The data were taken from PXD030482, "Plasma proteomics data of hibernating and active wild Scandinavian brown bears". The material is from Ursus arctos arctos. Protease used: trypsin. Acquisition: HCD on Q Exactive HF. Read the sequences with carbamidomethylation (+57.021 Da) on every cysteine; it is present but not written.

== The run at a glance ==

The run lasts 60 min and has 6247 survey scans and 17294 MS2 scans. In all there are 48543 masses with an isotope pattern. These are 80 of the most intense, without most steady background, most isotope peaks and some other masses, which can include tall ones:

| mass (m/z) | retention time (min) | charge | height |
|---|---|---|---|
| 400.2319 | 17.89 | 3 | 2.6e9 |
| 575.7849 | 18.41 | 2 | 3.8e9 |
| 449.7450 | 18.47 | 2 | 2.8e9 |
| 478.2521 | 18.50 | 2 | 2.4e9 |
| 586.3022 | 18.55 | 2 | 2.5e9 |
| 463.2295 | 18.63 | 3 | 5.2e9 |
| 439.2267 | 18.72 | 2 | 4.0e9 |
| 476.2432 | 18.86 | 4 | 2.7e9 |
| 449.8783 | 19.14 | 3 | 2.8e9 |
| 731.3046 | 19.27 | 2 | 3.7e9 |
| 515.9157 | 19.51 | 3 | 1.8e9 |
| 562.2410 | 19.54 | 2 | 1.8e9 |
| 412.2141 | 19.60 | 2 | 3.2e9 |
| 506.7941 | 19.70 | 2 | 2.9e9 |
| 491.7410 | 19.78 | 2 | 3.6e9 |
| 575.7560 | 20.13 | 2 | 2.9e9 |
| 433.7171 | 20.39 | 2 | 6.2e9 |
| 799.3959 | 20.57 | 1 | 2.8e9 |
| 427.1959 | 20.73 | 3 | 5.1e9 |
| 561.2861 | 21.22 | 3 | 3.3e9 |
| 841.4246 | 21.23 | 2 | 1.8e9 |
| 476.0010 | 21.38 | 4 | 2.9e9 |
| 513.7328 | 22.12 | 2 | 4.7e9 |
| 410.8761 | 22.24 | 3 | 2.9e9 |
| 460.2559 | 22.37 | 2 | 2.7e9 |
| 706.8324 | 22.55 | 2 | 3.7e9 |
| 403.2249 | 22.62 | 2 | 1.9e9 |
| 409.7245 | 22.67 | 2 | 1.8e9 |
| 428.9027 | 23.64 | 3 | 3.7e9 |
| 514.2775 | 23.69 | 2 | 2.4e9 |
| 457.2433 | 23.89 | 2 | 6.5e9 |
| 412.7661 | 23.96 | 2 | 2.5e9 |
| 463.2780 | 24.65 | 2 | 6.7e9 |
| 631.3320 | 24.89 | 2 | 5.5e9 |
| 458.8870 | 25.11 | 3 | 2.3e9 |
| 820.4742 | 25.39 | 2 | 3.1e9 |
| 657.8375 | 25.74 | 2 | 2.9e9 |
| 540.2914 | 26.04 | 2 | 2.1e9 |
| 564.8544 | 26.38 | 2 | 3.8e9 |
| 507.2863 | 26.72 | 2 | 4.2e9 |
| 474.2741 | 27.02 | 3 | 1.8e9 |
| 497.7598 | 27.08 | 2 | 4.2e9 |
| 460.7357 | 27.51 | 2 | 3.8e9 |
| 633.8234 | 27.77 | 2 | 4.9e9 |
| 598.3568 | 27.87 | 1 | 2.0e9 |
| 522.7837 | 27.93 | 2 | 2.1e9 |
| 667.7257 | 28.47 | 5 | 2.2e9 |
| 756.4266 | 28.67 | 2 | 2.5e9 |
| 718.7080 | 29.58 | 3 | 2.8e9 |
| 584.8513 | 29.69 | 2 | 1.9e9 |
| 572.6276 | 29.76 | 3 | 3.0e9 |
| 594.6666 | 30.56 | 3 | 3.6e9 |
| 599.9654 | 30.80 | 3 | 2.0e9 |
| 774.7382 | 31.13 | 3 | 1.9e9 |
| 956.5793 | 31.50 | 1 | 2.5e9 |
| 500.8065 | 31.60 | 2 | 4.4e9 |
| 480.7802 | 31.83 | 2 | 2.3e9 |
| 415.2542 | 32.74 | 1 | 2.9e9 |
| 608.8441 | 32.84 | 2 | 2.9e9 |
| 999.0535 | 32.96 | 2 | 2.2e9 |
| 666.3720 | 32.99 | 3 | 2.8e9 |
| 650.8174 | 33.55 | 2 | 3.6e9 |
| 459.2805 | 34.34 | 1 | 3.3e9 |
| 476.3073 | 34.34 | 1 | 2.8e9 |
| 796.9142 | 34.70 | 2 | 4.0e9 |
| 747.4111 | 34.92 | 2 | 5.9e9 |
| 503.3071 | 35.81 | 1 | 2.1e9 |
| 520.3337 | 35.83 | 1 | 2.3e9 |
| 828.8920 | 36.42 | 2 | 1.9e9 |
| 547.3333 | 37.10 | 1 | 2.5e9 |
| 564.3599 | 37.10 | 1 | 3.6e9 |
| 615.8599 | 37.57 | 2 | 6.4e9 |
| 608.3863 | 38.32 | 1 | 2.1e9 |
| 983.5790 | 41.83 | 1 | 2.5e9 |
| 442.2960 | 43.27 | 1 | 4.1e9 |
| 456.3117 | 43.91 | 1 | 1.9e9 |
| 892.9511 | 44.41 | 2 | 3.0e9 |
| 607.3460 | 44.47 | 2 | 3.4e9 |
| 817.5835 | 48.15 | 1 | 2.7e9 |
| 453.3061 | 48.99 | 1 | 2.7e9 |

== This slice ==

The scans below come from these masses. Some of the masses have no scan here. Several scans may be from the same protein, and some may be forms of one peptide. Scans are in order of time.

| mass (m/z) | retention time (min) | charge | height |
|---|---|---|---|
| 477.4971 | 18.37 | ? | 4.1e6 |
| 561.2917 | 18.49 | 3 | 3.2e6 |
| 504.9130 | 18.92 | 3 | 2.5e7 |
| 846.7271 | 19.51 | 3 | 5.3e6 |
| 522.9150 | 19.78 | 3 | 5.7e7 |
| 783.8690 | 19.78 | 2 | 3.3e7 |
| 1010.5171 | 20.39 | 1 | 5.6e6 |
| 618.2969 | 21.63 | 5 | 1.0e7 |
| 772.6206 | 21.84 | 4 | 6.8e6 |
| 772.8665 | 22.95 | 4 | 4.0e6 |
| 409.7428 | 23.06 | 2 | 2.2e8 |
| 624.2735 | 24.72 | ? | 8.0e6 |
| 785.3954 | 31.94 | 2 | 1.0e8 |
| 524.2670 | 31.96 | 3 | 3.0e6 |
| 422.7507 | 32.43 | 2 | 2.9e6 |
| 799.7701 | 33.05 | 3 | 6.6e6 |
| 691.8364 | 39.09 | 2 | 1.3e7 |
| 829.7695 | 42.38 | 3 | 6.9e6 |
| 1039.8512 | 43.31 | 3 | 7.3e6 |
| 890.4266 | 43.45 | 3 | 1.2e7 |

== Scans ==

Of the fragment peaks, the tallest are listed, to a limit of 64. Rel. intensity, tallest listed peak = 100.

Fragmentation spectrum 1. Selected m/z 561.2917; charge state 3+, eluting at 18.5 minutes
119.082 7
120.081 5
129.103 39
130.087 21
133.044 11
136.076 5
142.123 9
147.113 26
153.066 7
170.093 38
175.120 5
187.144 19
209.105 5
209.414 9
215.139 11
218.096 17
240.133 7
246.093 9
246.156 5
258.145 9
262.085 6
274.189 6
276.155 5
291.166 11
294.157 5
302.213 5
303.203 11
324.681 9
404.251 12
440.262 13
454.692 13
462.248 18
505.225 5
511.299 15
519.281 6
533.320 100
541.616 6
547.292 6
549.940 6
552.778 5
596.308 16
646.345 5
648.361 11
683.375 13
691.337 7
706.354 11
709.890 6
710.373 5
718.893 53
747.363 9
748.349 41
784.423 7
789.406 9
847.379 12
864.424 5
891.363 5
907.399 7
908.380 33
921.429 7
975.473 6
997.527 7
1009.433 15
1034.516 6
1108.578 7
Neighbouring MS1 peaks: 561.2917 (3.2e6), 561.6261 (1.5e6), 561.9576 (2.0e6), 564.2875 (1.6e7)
Fragment ions: 147.113 y1; 303.203 y3; 440.262 y4; 511.299 y5; 648.361 y6; 324.681 y6++; 1108.578 y10; 683.375 y12++; 718.893 y13++; 784.423 y14++; 246.093 b2; 921.429 b8; 1034.516 b9; 129.103 y1-H2O; 130.087 y1-NH3; 709.890 y13-H2O++; 710.373 y13-NH3++; 218.096 a2; 294.157 internal HGV; 136.076 imm. Y
Hits:
  NMATRPYSIHAHGVK: very strong

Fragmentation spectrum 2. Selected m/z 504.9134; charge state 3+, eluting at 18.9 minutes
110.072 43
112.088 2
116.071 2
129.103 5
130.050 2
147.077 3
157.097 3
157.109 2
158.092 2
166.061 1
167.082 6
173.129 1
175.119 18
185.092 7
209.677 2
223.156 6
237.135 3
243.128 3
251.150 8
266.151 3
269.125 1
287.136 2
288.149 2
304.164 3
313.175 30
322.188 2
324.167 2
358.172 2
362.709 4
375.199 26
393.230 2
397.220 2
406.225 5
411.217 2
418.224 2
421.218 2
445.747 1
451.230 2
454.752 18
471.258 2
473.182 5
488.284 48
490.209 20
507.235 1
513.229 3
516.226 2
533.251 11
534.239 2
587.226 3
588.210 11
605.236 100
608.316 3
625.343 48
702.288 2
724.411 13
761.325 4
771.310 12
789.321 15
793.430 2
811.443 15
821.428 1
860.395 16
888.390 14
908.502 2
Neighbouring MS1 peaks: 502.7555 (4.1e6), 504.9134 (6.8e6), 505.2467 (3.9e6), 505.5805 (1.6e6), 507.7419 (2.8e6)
Fragment ions: 175.119 y1; 304.164 y2; 375.199 y3; 488.284 y4; 625.343 y5; 313.175 y5++; 724.411 y6; 362.709 y6++; 811.443 y7; 406.225 y7++; 908.502 y8; 454.752 y8++; 288.149 b2; 490.209 b4; 605.236 b5; 702.288 b6; 789.321 b7; 888.390 b8; 513.229 b9++; 157.109 y1-H2O; 158.092 y1-NH3; 287.136 y2-NH3; 358.172 y3-NH3; 471.258 y4-NH3; 608.316 y5-NH3; 793.430 y7-H2O; 397.220 y7-H2O++; 445.747 y8-H2O++; 473.182 b4-NH3; 587.226 b5-H2O; 588.210 b5-NH3; 771.310 b7-H2O; 761.325 a7; 860.395 a8; 157.097 internal PS-CO; 167.082 internal PS-H2O; 185.092 internal PS; 223.156 internal HL-CO; 237.135 internal VH; 251.150 internal HL; 322.188 internal HLA; 324.167 internal SVH; 421.218 internal PSVH; 451.230 internal HLAE; 110.072 imm. H; 112.088 imm. R-NH3
Hits:
  RMSDDPSVHLAER: very strong

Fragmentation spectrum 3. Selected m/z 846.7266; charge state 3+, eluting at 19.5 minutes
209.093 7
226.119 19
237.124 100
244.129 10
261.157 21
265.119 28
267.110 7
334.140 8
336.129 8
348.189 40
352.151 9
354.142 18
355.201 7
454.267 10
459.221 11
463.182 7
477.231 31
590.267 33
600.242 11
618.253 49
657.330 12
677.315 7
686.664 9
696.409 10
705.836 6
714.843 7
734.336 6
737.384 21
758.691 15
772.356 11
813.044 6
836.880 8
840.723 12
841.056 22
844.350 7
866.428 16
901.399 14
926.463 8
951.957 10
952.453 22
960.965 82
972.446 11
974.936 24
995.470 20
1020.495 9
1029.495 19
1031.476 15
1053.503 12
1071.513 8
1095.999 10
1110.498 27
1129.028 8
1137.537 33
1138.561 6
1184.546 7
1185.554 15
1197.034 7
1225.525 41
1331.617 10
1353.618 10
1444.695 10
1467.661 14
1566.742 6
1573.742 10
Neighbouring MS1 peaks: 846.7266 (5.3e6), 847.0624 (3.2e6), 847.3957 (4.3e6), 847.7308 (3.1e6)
Fragment ions: 261.157 y2; 348.189 y3; 477.231 y4; 737.384 y6; 866.428 y7; 995.470 y8; 1110.498 y9; 1225.525 y10; 1353.618 y11; 677.315 y11++; 1467.661 y12; 734.336 y12++; 1566.742 y13; 960.965 y16++; 1029.495 y17++; 1137.537 y19++; 758.691 y19+++; 813.044 y20+++; 265.119 b2; 352.151 b3; 618.253 b5; 844.350 b7; 972.446 b8; 1071.513 b9; 1185.554 b10; 657.330 b11++; 714.843 b12++; 772.356 b13++; 836.880 b14++; 901.399 b15++; 974.936 b16++; 1031.476 b17++; 1095.999 b18++; 244.129 y2-NH3; 459.221 y4-H2O; 951.957 y16-H2O++; 952.453 y16-NH3++; 1020.495 y17-H2O++; 1129.028 y19-NH3++; 334.140 b3-H2O; 463.182 b4-H2O; 600.242 b5-H2O; 1053.503 b9-H2O; 705.836 b12-H2O++; 237.124 a2; 840.723 precursor-H2O+++; 841.056 precursor-NH3+++; 267.110 internal EH; 336.129 internal SEH-H2O; 354.142 internal SEH; 355.201 internal PEK; 454.267 internal PEKV; 696.409 internal PEKVNK
Hits:
  TYSEHPEKVNKDDEEFIESNK: very strong

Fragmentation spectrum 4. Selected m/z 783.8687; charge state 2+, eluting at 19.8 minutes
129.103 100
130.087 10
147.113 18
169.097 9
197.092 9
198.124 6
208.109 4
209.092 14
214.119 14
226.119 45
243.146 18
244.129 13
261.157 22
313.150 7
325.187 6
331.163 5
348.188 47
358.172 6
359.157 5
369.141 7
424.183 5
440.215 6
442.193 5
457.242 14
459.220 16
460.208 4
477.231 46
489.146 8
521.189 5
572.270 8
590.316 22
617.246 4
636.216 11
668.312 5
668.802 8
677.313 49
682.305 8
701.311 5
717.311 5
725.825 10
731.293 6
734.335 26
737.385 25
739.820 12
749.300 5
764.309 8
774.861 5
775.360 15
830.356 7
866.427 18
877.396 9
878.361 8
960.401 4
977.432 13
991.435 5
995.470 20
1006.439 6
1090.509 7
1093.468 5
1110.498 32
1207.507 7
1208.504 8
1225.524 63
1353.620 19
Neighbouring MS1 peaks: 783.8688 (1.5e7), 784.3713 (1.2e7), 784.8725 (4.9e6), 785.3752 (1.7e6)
Against scan 3, the neutral mass is about 971.44 Da lighter. Recurring here: that scan's y6, y7, y8, y9, y10, y11, y11++ and y12++. Moved by the same mass: that scan's b10 to 214.119 (b2 here).
Fragment ions: 147.113 y1; 261.157 y2; 348.188 y3; 477.231 y4; 590.316 y5; 737.385 y6; 866.427 y7; 995.470 y8; 1110.498 y9; 1225.524 y10; 1353.620 y11; 677.313 y11++; 734.335 y12++; 214.119 b2; 457.242 b4; 572.270 b5; 701.311 b6; 830.356 b7; 1090.509 b9; 129.103 y1-H2O; 130.087 y1-NH3; 243.146 y2-H2O; 244.129 y2-NH3; 331.163 y3-NH3; 459.220 y4-H2O; 460.208 y4-NH3; 1093.468 y9-NH3; 1207.507 y10-H2O; 1208.504 y10-NH3; 668.312 y11-H2O++; 668.802 y11-NH3++; 725.825 y12-NH3++; 197.092 b2-NH3; 325.187 b3-NH3; 440.215 b4-NH3; 960.401 b8-NH3; 774.861 precursor-H2O++; 775.360 precursor-NH3++; 358.172 internal NKD; 359.157 internal KDD; 489.146 internal DDEE; 521.189 internal DEEF
Hits:
  VNKDDEEFIESNK: very strong

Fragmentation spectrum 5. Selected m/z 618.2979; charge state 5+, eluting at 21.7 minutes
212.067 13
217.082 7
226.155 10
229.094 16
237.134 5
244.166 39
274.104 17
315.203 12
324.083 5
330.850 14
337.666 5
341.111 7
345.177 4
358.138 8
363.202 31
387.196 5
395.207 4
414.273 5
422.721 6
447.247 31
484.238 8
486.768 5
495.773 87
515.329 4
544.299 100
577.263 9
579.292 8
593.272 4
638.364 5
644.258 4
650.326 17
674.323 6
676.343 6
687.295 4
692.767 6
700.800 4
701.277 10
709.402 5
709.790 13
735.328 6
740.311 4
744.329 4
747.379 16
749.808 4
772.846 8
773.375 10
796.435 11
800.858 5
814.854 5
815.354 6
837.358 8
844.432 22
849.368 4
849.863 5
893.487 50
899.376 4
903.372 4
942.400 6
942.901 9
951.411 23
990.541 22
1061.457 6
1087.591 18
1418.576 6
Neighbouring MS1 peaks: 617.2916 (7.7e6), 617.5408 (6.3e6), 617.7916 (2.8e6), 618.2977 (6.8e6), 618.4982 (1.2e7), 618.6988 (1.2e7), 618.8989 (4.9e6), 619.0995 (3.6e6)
Fragment ions: 244.166 y2; 315.203 y3; 414.273 y4; 638.364 y6; 709.402 y7; 796.435 y8; 893.487 y9; 447.247 y9++; 990.541 y10; 495.773 y10++; 330.850 y10+++; 1087.591 y11; 544.299 y11++; 363.202 y11+++; 229.094 b2; 358.138 b3; 1418.576 b12; 709.790 b12++; 814.854 b14++; 951.411 b17++; 226.155 y2-H2O; 486.768 y10-H2O++; 212.067 b2-NH3; 341.111 b3-NH3; 644.258 b11-NH3++; 701.277 b12-NH3++; 749.808 b13-NH3++; 849.368 b15-H2O++; 849.863 b15-NH3++; 942.400 b17-H2O++; 942.901 b17-NH3++; 217.082 internal SE; 237.134 internal HV; 274.104 internal SEG; 395.207 internal ASHV; 484.238 internal PLSEG; 579.292 internal PSASHV; 815.354 b14++ iso1
Hits:
  NNEGTYYTSHHNPLSEGVPPPSASHVAPK: very strong

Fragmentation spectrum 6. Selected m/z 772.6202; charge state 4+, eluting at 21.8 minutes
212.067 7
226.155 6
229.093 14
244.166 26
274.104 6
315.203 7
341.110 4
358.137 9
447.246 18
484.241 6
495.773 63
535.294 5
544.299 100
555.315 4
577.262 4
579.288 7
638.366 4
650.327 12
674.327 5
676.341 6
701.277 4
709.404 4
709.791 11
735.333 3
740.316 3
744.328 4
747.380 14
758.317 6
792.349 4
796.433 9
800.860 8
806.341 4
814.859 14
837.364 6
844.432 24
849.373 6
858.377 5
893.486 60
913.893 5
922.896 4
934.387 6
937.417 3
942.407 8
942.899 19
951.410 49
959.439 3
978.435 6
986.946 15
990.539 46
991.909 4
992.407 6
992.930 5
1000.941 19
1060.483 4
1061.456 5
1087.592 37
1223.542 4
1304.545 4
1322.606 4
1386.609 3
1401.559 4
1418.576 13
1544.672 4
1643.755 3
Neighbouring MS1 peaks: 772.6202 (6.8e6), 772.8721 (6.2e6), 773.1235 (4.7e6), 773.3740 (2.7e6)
The same neutral mass as scan 5, at another charge and at about the same time. Recurring here: scan 5's y7, y8, y9, y9++, y10, y10++, y11 and y11++.
Fragment ions: 244.166 y2; 315.203 y3; 638.366 y6; 709.404 y7; 796.433 y8; 893.486 y9; 447.246 y9++; 990.539 y10; 495.773 y10++; 1087.592 y11; 544.299 y11++; 229.093 b2; 358.137 b3; 1418.576 b12; 709.791 b12++; 758.317 b13++; 814.859 b14++; 858.377 b15++; 922.896 b16++; 951.410 b17++; 1000.941 b18++; 226.155 y2-H2O; 535.294 y11-H2O++; 212.067 b2-NH3; 341.110 b3-NH3; 1401.559 b12-NH3; 701.277 b12-NH3++; 806.341 b14-NH3++; 849.373 b15-H2O++; 913.893 b16-H2O++; 942.407 b17-H2O++; 942.899 b17-NH3++; 274.104 internal SEG; 484.241 internal PLSEG; 579.288 internal PSASHV
Hits:
  NNEGTYYTSHHNPLSEGVPPPSASHVAPK: very strong

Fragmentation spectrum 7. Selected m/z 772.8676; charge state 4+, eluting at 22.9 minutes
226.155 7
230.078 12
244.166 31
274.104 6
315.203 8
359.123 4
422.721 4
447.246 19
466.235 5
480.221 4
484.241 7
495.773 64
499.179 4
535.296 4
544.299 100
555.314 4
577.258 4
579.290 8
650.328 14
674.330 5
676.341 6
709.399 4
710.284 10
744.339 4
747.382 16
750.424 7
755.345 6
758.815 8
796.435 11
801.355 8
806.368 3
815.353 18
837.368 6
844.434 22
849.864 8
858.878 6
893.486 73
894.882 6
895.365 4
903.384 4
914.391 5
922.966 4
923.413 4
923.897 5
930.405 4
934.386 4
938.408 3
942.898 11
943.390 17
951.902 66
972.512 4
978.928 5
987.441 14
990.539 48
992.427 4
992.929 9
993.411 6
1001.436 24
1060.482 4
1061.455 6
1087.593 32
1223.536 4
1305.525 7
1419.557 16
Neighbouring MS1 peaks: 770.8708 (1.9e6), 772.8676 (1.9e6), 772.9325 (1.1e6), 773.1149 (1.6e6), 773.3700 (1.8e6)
Compared with scan 5, the neutral mass is about 0.99 Da heavier. Recurring here: that scan's y7, y8, y9, y9++, y10, y10++, y11 and y11++. Moved by the same mass, divided by the ion's charge: scan 5's b2 to 230.078, b3 to 359.123, b12 to 1419.557, b12++ to 710.284, b14++ to 815.353.
Fragment ions: 244.166 y2; 315.203 y3; 709.399 y7; 796.435 y8; 893.486 y9; 447.246 y9++; 990.539 y10; 495.773 y10++; 1087.593 y11; 544.299 y11++; 230.078 b2; 359.123 b3; 1305.525 b11; 1419.557 b12; 710.284 b12++; 758.815 b13++; 815.353 b14++; 951.902 b17++; 1001.436 b18++; 226.155 y2-H2O; 535.296 y11-H2O++; 499.179 b5-H2O; 849.864 b15-H2O++; 914.391 b16-H2O++; 942.898 b17-H2O++; 943.390 b17-NH3++; 992.427 b18-H2O++; 992.929 b18-NH3++; 274.104 internal SEG; 480.221 internal PSASH; 484.241 internal PLSEG; 579.290 internal PSASHV
Hits:
  N[+0.9840]NEGTYYTSHHNPLSEGVPPPSASHVAPK: weak
  NN[+0.9840]EGTYYTSHHNPLSEGVPPPSASHVAPK: very weak
The site of the modification is ambiguous.

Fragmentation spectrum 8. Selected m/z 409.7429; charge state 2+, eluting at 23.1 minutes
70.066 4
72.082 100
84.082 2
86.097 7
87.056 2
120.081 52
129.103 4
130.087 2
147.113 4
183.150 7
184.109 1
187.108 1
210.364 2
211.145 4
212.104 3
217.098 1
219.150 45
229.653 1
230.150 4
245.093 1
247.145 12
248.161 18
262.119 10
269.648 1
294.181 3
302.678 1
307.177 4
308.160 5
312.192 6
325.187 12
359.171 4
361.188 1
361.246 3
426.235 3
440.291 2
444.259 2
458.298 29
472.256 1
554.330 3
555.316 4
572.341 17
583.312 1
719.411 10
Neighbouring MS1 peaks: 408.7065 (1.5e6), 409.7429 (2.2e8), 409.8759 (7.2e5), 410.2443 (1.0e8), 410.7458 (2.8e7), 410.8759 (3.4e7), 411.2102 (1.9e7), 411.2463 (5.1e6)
Fragment ions: 147.113 y1; 248.161 y2; 361.246 y3; 458.298 y4; 229.653 y4++; 572.341 y5; 719.411 y6; 247.145 b2; 361.188 b3; 129.103 y1-H2O; 130.087 y1-NH3; 230.150 y2-H2O; 440.291 y4-H2O; 554.330 y5-H2O; 555.316 y5-NH3; 219.150 a2; 183.150 internal PI-CO; 184.109 internal NP-CO; 211.145 internal PI; 212.104 internal NP; 262.119 internal FN; 294.181 internal PIT-H2O; 312.192 internal PIT; 325.187 internal NPI; 359.171 internal FNP; 426.235 internal NPIT; 472.256 internal FNPI; 70.066 imm. P; 72.082 imm. V; 84.082 imm. K-NH3; 86.097 imm. L/I; 87.056 imm. N; 120.081 imm. F
Hits:
  VFNPITK: very strong

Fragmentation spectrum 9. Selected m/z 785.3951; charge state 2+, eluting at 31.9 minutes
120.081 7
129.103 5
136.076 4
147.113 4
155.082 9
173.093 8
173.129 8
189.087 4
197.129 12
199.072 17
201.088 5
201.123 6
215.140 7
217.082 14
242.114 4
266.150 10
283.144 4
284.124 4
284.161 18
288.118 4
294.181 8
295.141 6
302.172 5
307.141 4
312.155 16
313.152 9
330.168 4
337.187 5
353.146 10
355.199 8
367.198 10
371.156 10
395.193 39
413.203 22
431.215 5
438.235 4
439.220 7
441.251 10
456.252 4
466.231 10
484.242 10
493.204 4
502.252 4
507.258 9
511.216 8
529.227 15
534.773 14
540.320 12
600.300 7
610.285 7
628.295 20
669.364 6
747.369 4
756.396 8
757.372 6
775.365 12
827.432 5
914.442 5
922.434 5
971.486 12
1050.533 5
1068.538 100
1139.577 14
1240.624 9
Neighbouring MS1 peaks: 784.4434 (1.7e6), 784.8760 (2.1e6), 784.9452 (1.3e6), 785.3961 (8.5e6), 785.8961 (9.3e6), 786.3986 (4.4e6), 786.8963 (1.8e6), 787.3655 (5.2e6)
Fragment ions: 147.113 y1; 294.181 y2; 441.251 y3; 540.320 y4; 669.364 y5; 756.396 y6; 827.432 y7; 971.486 y9; 1068.538 y10; 534.773 y10++; 1139.577 y11; 1240.624 y12; 217.082 b2; 330.168 b3; 431.215 b4; 502.252 b5; 129.103 y1-H2O; 1050.533 y10-H2O; 199.072 b2-H2O; 312.155 b3-H2O; 413.203 b4-H2O; 484.242 b5-H2O; 189.087 a2; 302.172 a3; 155.082 internal PG; 173.093 internal TA; 173.129 internal SL-CO; 197.129 internal LT-H2O; 201.123 internal SL; 215.140 internal LT; 242.114 internal PGS; 288.118 internal ASE; 313.152 internal APGS; 529.227 internal PGSASE; 120.081 imm. F
Hits:
  ESLTAPGSASEVFFK: very strong

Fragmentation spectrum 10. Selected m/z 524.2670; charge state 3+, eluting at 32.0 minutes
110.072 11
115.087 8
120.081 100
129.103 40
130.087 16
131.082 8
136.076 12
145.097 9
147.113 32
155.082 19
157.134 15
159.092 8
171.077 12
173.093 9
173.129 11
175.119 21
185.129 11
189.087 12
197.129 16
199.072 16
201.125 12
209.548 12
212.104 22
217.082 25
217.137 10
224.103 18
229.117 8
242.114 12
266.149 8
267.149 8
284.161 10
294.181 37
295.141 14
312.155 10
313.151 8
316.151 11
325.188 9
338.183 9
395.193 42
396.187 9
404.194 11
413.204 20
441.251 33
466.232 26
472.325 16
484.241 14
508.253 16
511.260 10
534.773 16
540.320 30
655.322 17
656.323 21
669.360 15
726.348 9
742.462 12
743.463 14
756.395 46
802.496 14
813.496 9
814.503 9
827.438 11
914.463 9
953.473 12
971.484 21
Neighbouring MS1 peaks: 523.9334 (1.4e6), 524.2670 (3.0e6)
Fragment ions: 147.113 y1; 294.181 y2; 441.251 y3; 540.320 y4; 669.360 y5; 756.395 y6; 827.438 y7; 914.463 y8; 971.484 y9; 534.773 y10++; 217.082 b2; 656.323 b7; 129.103 y1-H2O; 130.087 y1-NH3; 953.473 y9-H2O; 199.072 b2-H2O; 312.155 b3-H2O; 413.204 b4-H2O; 484.241 b5-H2O; 189.087 a2; 145.097 internal TA-CO; 155.082 internal PG; 173.093 internal TA; 173.129 internal SL-CO; 201.125 internal SL; 224.103 internal PGS-H2O; 229.117 internal EV; 242.114 internal PGS; 313.151 internal APGS; 316.151 internal SEV; 120.081 imm. F
Hits:
  ESLTAPGSASEVFFK via the M+1 peak: very strong

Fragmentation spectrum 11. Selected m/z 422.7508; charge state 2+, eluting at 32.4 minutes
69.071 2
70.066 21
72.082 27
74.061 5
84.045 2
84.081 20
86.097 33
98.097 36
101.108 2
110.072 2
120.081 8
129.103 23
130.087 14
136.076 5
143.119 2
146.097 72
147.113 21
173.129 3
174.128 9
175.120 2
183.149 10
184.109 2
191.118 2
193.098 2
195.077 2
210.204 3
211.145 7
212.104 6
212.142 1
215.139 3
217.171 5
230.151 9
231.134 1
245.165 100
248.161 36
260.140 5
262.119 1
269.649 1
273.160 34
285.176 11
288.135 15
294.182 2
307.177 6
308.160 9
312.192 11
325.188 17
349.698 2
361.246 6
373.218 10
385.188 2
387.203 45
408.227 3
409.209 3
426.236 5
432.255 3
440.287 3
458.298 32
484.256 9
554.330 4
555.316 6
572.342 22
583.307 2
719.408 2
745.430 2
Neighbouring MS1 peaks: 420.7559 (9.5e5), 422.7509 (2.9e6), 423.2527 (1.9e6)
Compared with scan 8, this peptide measures about 26.02 Da heavier. The peaks in common include scan 8's y1, y2, y3, y4, y5 and y6. Moved by the same mass: scan 8's b2 to 273.160, b3 to 387.203.
Fragment ions: 147.113 y1; 248.161 y2; 361.246 y3; 458.298 y4; 572.342 y5; 719.408 y6; 273.160 b2; 387.203 b3; 484.256 b4; 129.103 y1-H2O; 130.087 y1-NH3; 230.151 y2-H2O; 231.134 y2-NH3; 440.287 y4-H2O; 554.330 y5-H2O; 555.316 y5-NH3; 98.097 a1; 245.165 a2; 183.149 internal PI-CO; 184.109 internal NP-CO; 211.145 internal PI; 212.104 internal NP; 215.139 internal IT; 262.119 internal FN; 294.182 internal PIT-H2O; 312.192 internal PIT; 325.188 internal NPI; 426.236 internal NPIT; 70.066 imm. P; 72.082 imm. V; 74.061 imm. T; 84.081 imm. K-NH3; 86.097 imm. L/I; 101.108 imm. K; 120.081 imm. F
Hits:
  [+26.0157]-VFNPITK: strong

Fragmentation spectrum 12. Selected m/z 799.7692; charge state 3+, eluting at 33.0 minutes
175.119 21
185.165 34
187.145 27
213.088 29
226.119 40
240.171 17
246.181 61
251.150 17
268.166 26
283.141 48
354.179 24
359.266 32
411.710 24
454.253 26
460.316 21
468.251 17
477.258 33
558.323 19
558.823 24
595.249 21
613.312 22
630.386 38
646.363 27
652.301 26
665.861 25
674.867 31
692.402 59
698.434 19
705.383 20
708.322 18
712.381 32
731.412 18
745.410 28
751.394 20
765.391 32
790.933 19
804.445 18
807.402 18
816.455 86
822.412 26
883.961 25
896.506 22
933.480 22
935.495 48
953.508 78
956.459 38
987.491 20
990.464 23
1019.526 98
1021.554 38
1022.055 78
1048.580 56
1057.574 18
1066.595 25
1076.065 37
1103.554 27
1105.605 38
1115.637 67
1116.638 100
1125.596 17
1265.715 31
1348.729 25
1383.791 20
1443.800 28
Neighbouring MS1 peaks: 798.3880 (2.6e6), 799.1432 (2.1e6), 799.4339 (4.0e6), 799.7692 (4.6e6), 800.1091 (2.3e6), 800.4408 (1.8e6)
Fragment ions: 246.181 y2; 359.266 y3; 630.386 y6; 745.410 y7; 816.455 y8; 953.508 y9; 477.258 y9++; 1066.595 y10; 1348.729 y13; 674.867 y13++; 731.412 y14++; 652.301 b6; 765.391 b7; 822.412 b8; 411.710 b8++; 935.495 b9; 468.251 b9++; 1048.580 b10; 1105.605 b11; 665.861 b13++; 1443.800 b14; 790.933 b15++; 883.961 b17++; 1019.526 b20++; 1076.065 b21++; 1125.596 b22++; 226.119 internal PQ; 251.150 internal HL; 268.166 internal LGP; 283.141 internal GPQ
Hits:
  KAEGEHLGILGPQLHADVGDIVK via the M+1 peak: very strong

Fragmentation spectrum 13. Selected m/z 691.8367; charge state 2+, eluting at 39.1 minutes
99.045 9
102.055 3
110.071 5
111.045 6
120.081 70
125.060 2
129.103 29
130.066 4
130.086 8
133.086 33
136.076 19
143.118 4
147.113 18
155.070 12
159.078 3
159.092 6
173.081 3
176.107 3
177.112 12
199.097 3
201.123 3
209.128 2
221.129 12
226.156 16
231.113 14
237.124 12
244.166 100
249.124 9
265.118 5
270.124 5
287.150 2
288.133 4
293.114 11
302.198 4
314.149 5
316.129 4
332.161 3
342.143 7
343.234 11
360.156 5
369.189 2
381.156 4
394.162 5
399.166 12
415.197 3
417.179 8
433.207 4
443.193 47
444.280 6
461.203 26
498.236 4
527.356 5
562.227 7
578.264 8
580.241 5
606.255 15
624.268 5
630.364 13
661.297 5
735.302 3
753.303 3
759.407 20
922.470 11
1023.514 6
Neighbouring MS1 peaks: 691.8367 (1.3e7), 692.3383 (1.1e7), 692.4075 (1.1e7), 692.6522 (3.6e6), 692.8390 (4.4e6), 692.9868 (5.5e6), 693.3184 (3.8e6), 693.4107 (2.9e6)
Fragment ions: 147.113 y1; 244.166 y2; 343.234 y3; 444.280 y4; 630.364 y5; 759.407 y6; 922.470 y7; 1023.514 y8; 360.156 b3; 461.203 b4; 624.268 b5; 753.303 b6; 129.103 y1-H2O; 130.086 y1-NH3; 226.156 y2-H2O; 342.143 b3-H2O; 443.193 b4-H2O; 606.255 b5-H2O; 735.302 b6-H2O; 332.161 a3; 433.207 a4; 201.123 internal TV; 221.129 internal TF-CO; 231.113 internal TF-H2O; 237.124 internal TY-CO; 249.124 internal TF; 265.118 internal TY; 270.124 internal WT-H2O; 288.133 internal WT; 293.114 internal YE; 316.129 internal EW; 394.162 internal TYE; 399.166 internal EWT-H2O; 417.179 internal EWT; 580.241 internal TYEW; 102.055 imm. E; 120.081 imm. F; 136.076 imm. Y; 159.092 imm. W
Hits:
  [-17.0265]-QTFTYEWTVPK: very strong

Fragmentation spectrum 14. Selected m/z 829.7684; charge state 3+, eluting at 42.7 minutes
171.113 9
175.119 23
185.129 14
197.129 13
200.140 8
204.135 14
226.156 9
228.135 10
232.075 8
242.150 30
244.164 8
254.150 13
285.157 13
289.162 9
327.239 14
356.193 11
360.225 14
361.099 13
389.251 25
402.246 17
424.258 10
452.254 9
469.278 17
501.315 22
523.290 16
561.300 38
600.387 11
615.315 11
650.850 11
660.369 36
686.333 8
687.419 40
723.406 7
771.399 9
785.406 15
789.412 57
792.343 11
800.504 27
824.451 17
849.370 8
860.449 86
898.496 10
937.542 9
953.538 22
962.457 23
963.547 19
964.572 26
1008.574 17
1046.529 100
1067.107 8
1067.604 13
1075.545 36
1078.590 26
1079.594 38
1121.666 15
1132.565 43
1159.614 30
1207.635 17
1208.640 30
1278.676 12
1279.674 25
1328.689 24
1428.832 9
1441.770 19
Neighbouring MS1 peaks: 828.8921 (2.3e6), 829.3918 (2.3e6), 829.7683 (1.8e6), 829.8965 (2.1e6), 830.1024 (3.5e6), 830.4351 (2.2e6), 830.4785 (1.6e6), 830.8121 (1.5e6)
Fragment ions: 175.119 y1; 389.251 y3; 561.300 y5; 660.369 y6; 789.412 y7; 860.449 y8; 1046.529 y9; 1159.614 y10; 849.370 b8; 962.457 b9; 1075.545 b10; 1132.565 b11; 615.315 b12++; 1328.689 b13; 1441.770 b14; 771.399 y7-H2O; 171.113 internal LG; 197.129 internal PV; 254.150 internal GPV
Hits:
  GPEEEHLGLLGPVIWAEVGDTIR: very strong
Probably mixed in: MSCAEDYLSVVLNR (2+, m/z 828.89): 289.162 y2; 402.246 y3; 501.315 y4; 600.387 y5; 687.419 y6; 800.504 y7; 1078.590 y9; 1207.635 y10; 1278.676 y11

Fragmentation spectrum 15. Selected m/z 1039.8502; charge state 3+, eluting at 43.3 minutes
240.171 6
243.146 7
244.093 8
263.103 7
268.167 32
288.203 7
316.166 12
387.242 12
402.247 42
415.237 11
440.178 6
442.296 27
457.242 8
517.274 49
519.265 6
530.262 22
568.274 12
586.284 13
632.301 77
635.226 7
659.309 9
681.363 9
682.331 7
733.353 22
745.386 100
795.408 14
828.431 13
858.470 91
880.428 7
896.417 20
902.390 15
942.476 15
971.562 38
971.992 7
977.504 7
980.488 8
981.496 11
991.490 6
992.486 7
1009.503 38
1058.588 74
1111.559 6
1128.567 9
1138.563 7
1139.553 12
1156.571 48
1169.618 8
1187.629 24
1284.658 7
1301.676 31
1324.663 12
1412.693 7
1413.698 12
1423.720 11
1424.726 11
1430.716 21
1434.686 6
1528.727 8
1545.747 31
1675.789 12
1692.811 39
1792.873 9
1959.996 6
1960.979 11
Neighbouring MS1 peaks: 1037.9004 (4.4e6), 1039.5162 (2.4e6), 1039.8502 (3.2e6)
Fragment ions: 288.203 y2; 402.247 y3; 517.274 y4; 632.301 y5; 745.386 y6; 858.470 y7; 971.562 y8; 1058.588 y9; 1187.629 y10; 1301.676 y11; 1430.716 y12; 1545.747 y13; 1692.811 y14; 980.488 y17++; 457.242 b4; 586.284 b5; 733.353 b6; 896.417 b7; 1009.503 b8; 1156.571 b9; 1324.663 b11; 1423.720 b12; 1169.618 y10-H2O; 1284.658 y11-NH3; 1412.693 y12-H2O; 1413.698 y12-NH3; 1528.727 y13-NH3; 1675.789 y14-NH3; 568.274 b5-H2O; 991.490 b8-H2O; 1138.563 b9-H2O; 1139.553 b9-NH3; 243.146 internal NK; 244.093 internal EN; 263.103 internal FD; 268.167 internal PAV; 316.166 internal FPA; 415.237 internal FPAV; 530.262 internal PAVFD; 659.309 internal PAVFDE; 992.486 b8-H2O iso1; 1424.726 b12 iso1
Hits:
  DVNKEFYLFPAVFDENESLLLDDNIR via the M+2 peak: very strong

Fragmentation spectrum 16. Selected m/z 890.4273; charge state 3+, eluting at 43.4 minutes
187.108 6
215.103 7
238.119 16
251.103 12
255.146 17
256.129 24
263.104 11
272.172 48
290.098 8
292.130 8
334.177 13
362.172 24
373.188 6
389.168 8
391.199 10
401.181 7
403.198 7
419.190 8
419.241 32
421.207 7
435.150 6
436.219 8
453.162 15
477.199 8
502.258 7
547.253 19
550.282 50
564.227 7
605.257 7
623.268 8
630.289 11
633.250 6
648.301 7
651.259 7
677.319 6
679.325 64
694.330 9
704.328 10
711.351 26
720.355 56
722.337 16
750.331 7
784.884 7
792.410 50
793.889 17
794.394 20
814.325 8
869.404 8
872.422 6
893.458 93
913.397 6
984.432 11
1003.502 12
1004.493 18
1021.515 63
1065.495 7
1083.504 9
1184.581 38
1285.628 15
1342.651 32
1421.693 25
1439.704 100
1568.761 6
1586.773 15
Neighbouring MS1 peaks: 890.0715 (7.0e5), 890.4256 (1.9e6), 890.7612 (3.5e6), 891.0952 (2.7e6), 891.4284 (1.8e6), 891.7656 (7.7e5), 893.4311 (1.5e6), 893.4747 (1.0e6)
Fragment ions: 272.172 y2; 419.241 y3; 550.282 y4; 679.325 y5; 792.410 y6; 893.458 y7; 1021.515 y8; 1184.581 y9; 1285.628 y10; 1342.651 y11; 1439.704 y12; 720.355 y12++; 1586.773 y13; 793.889 y13++; 334.177 b3; 421.207 b4; 623.268 b6; 722.337 b7; 869.404 b8; 984.432 b9; 1083.504 b10; 255.146 y2-NH3; 1003.502 y8-H2O; 1004.493 y8-NH3; 502.258 y8-H2O++; 1421.693 y12-H2O; 711.351 y12-H2O++; 1568.761 y13-H2O; 784.884 y13-H2O++; 403.198 b4-H2O; 605.257 b6-H2O; 704.328 b7-H2O; 1065.495 b10-H2O; 187.108 internal DV-CO; 215.103 internal DV; 238.119 internal PGT-H2O; 251.103 internal YS; 256.129 internal PGT; 263.104 internal FD; 290.098 internal SSD; 292.130 internal YQ; 362.172 internal DVF; 389.168 internal SSDV; 419.190 internal PGTY; 453.162 internal YSSD; 477.199 internal DVFD; 547.253 internal PGTYQ; 648.301 internal PGTYQT; 794.394 y13++ iso1
Hits:
  GIYSSDVFDVFPGTYQTLEMFPR: very strong

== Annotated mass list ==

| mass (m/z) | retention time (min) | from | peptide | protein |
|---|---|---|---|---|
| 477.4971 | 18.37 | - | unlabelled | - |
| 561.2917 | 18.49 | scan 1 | NMATRPYSIHAHGVK | ferroxidase (A0A452QU26) |
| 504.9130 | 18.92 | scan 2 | RMSDDPSVHLAER | ferroxidase (A0A452QU26) |
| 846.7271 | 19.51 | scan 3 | TYSEHPEKVNKDDEEFIESNK | ferroxidase (A0A452QU26) |
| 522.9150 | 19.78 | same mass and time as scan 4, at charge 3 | VNKDDEEFIESNK | ferroxidase (A0A452QU26) |
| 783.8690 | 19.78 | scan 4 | VNKDDEEFIESNK | ferroxidase (A0A452QU26) |
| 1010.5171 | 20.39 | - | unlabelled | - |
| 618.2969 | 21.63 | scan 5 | NNEGTYYTSHHNPLSEGVPPPSASHVAPK | ferroxidase (A0A452QU26) |
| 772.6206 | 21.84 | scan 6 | NNEGTYYTSHHNPLSEGVPPPSASHVAPK | ferroxidase (A0A452QU26) |
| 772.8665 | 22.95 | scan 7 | N[+0.9840]NEGTYYTSHHNPLSEGVPPPSASHVAPK (site uncertain) | ferroxidase (A0A452QU26) |
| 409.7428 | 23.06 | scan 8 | VFNPITK | ferroxidase (A0A452QU26) |
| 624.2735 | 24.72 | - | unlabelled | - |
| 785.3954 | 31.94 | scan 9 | ESLTAPGSASEVFFK | ferroxidase (A0A452QU26) |
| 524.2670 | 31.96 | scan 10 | ESLTAPGSASEVFFK via the M+1 peak | ferroxidase (A0A452QU26) |
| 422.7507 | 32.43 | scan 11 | [+26.0157]-VFNPITK | ferroxidase (A0A452QU26) |
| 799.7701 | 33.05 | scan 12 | KAEGEHLGILGPQLHADVGDIVK via the M+1 peak | ferroxidase (A0A452QU26) |
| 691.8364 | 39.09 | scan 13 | [-17.0265]-QTFTYEWTVPK | ferroxidase (A0A452QU26) |
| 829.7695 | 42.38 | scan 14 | GPEEEHLGLLGPVIWAEVGDTIR | ferroxidase (A0A452QU26) |
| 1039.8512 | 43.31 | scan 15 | DVNKEFYLFPAVFDENESLLLDDNIR via the M+2 peak | ferroxidase (A0A452QU26) |
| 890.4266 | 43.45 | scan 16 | GIYSSDVFDVFPGTYQTLEMFPR | ferroxidase (A0A452QU26) |

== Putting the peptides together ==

- Scans 1, 2, 3, 4, 5, 6, 7, 8, 9, 10, 11, 12, 13, 14, 15 and 16: 12 peptides of ferroxidase (CP, A0A452QU26, Ursus americanus). These scans cover residues 374-388, 418-440, 463-502, 564-589, 711-723, 790-812, 817-831, 898-904, 928-948 and 1000-1022 of its 1056 residues.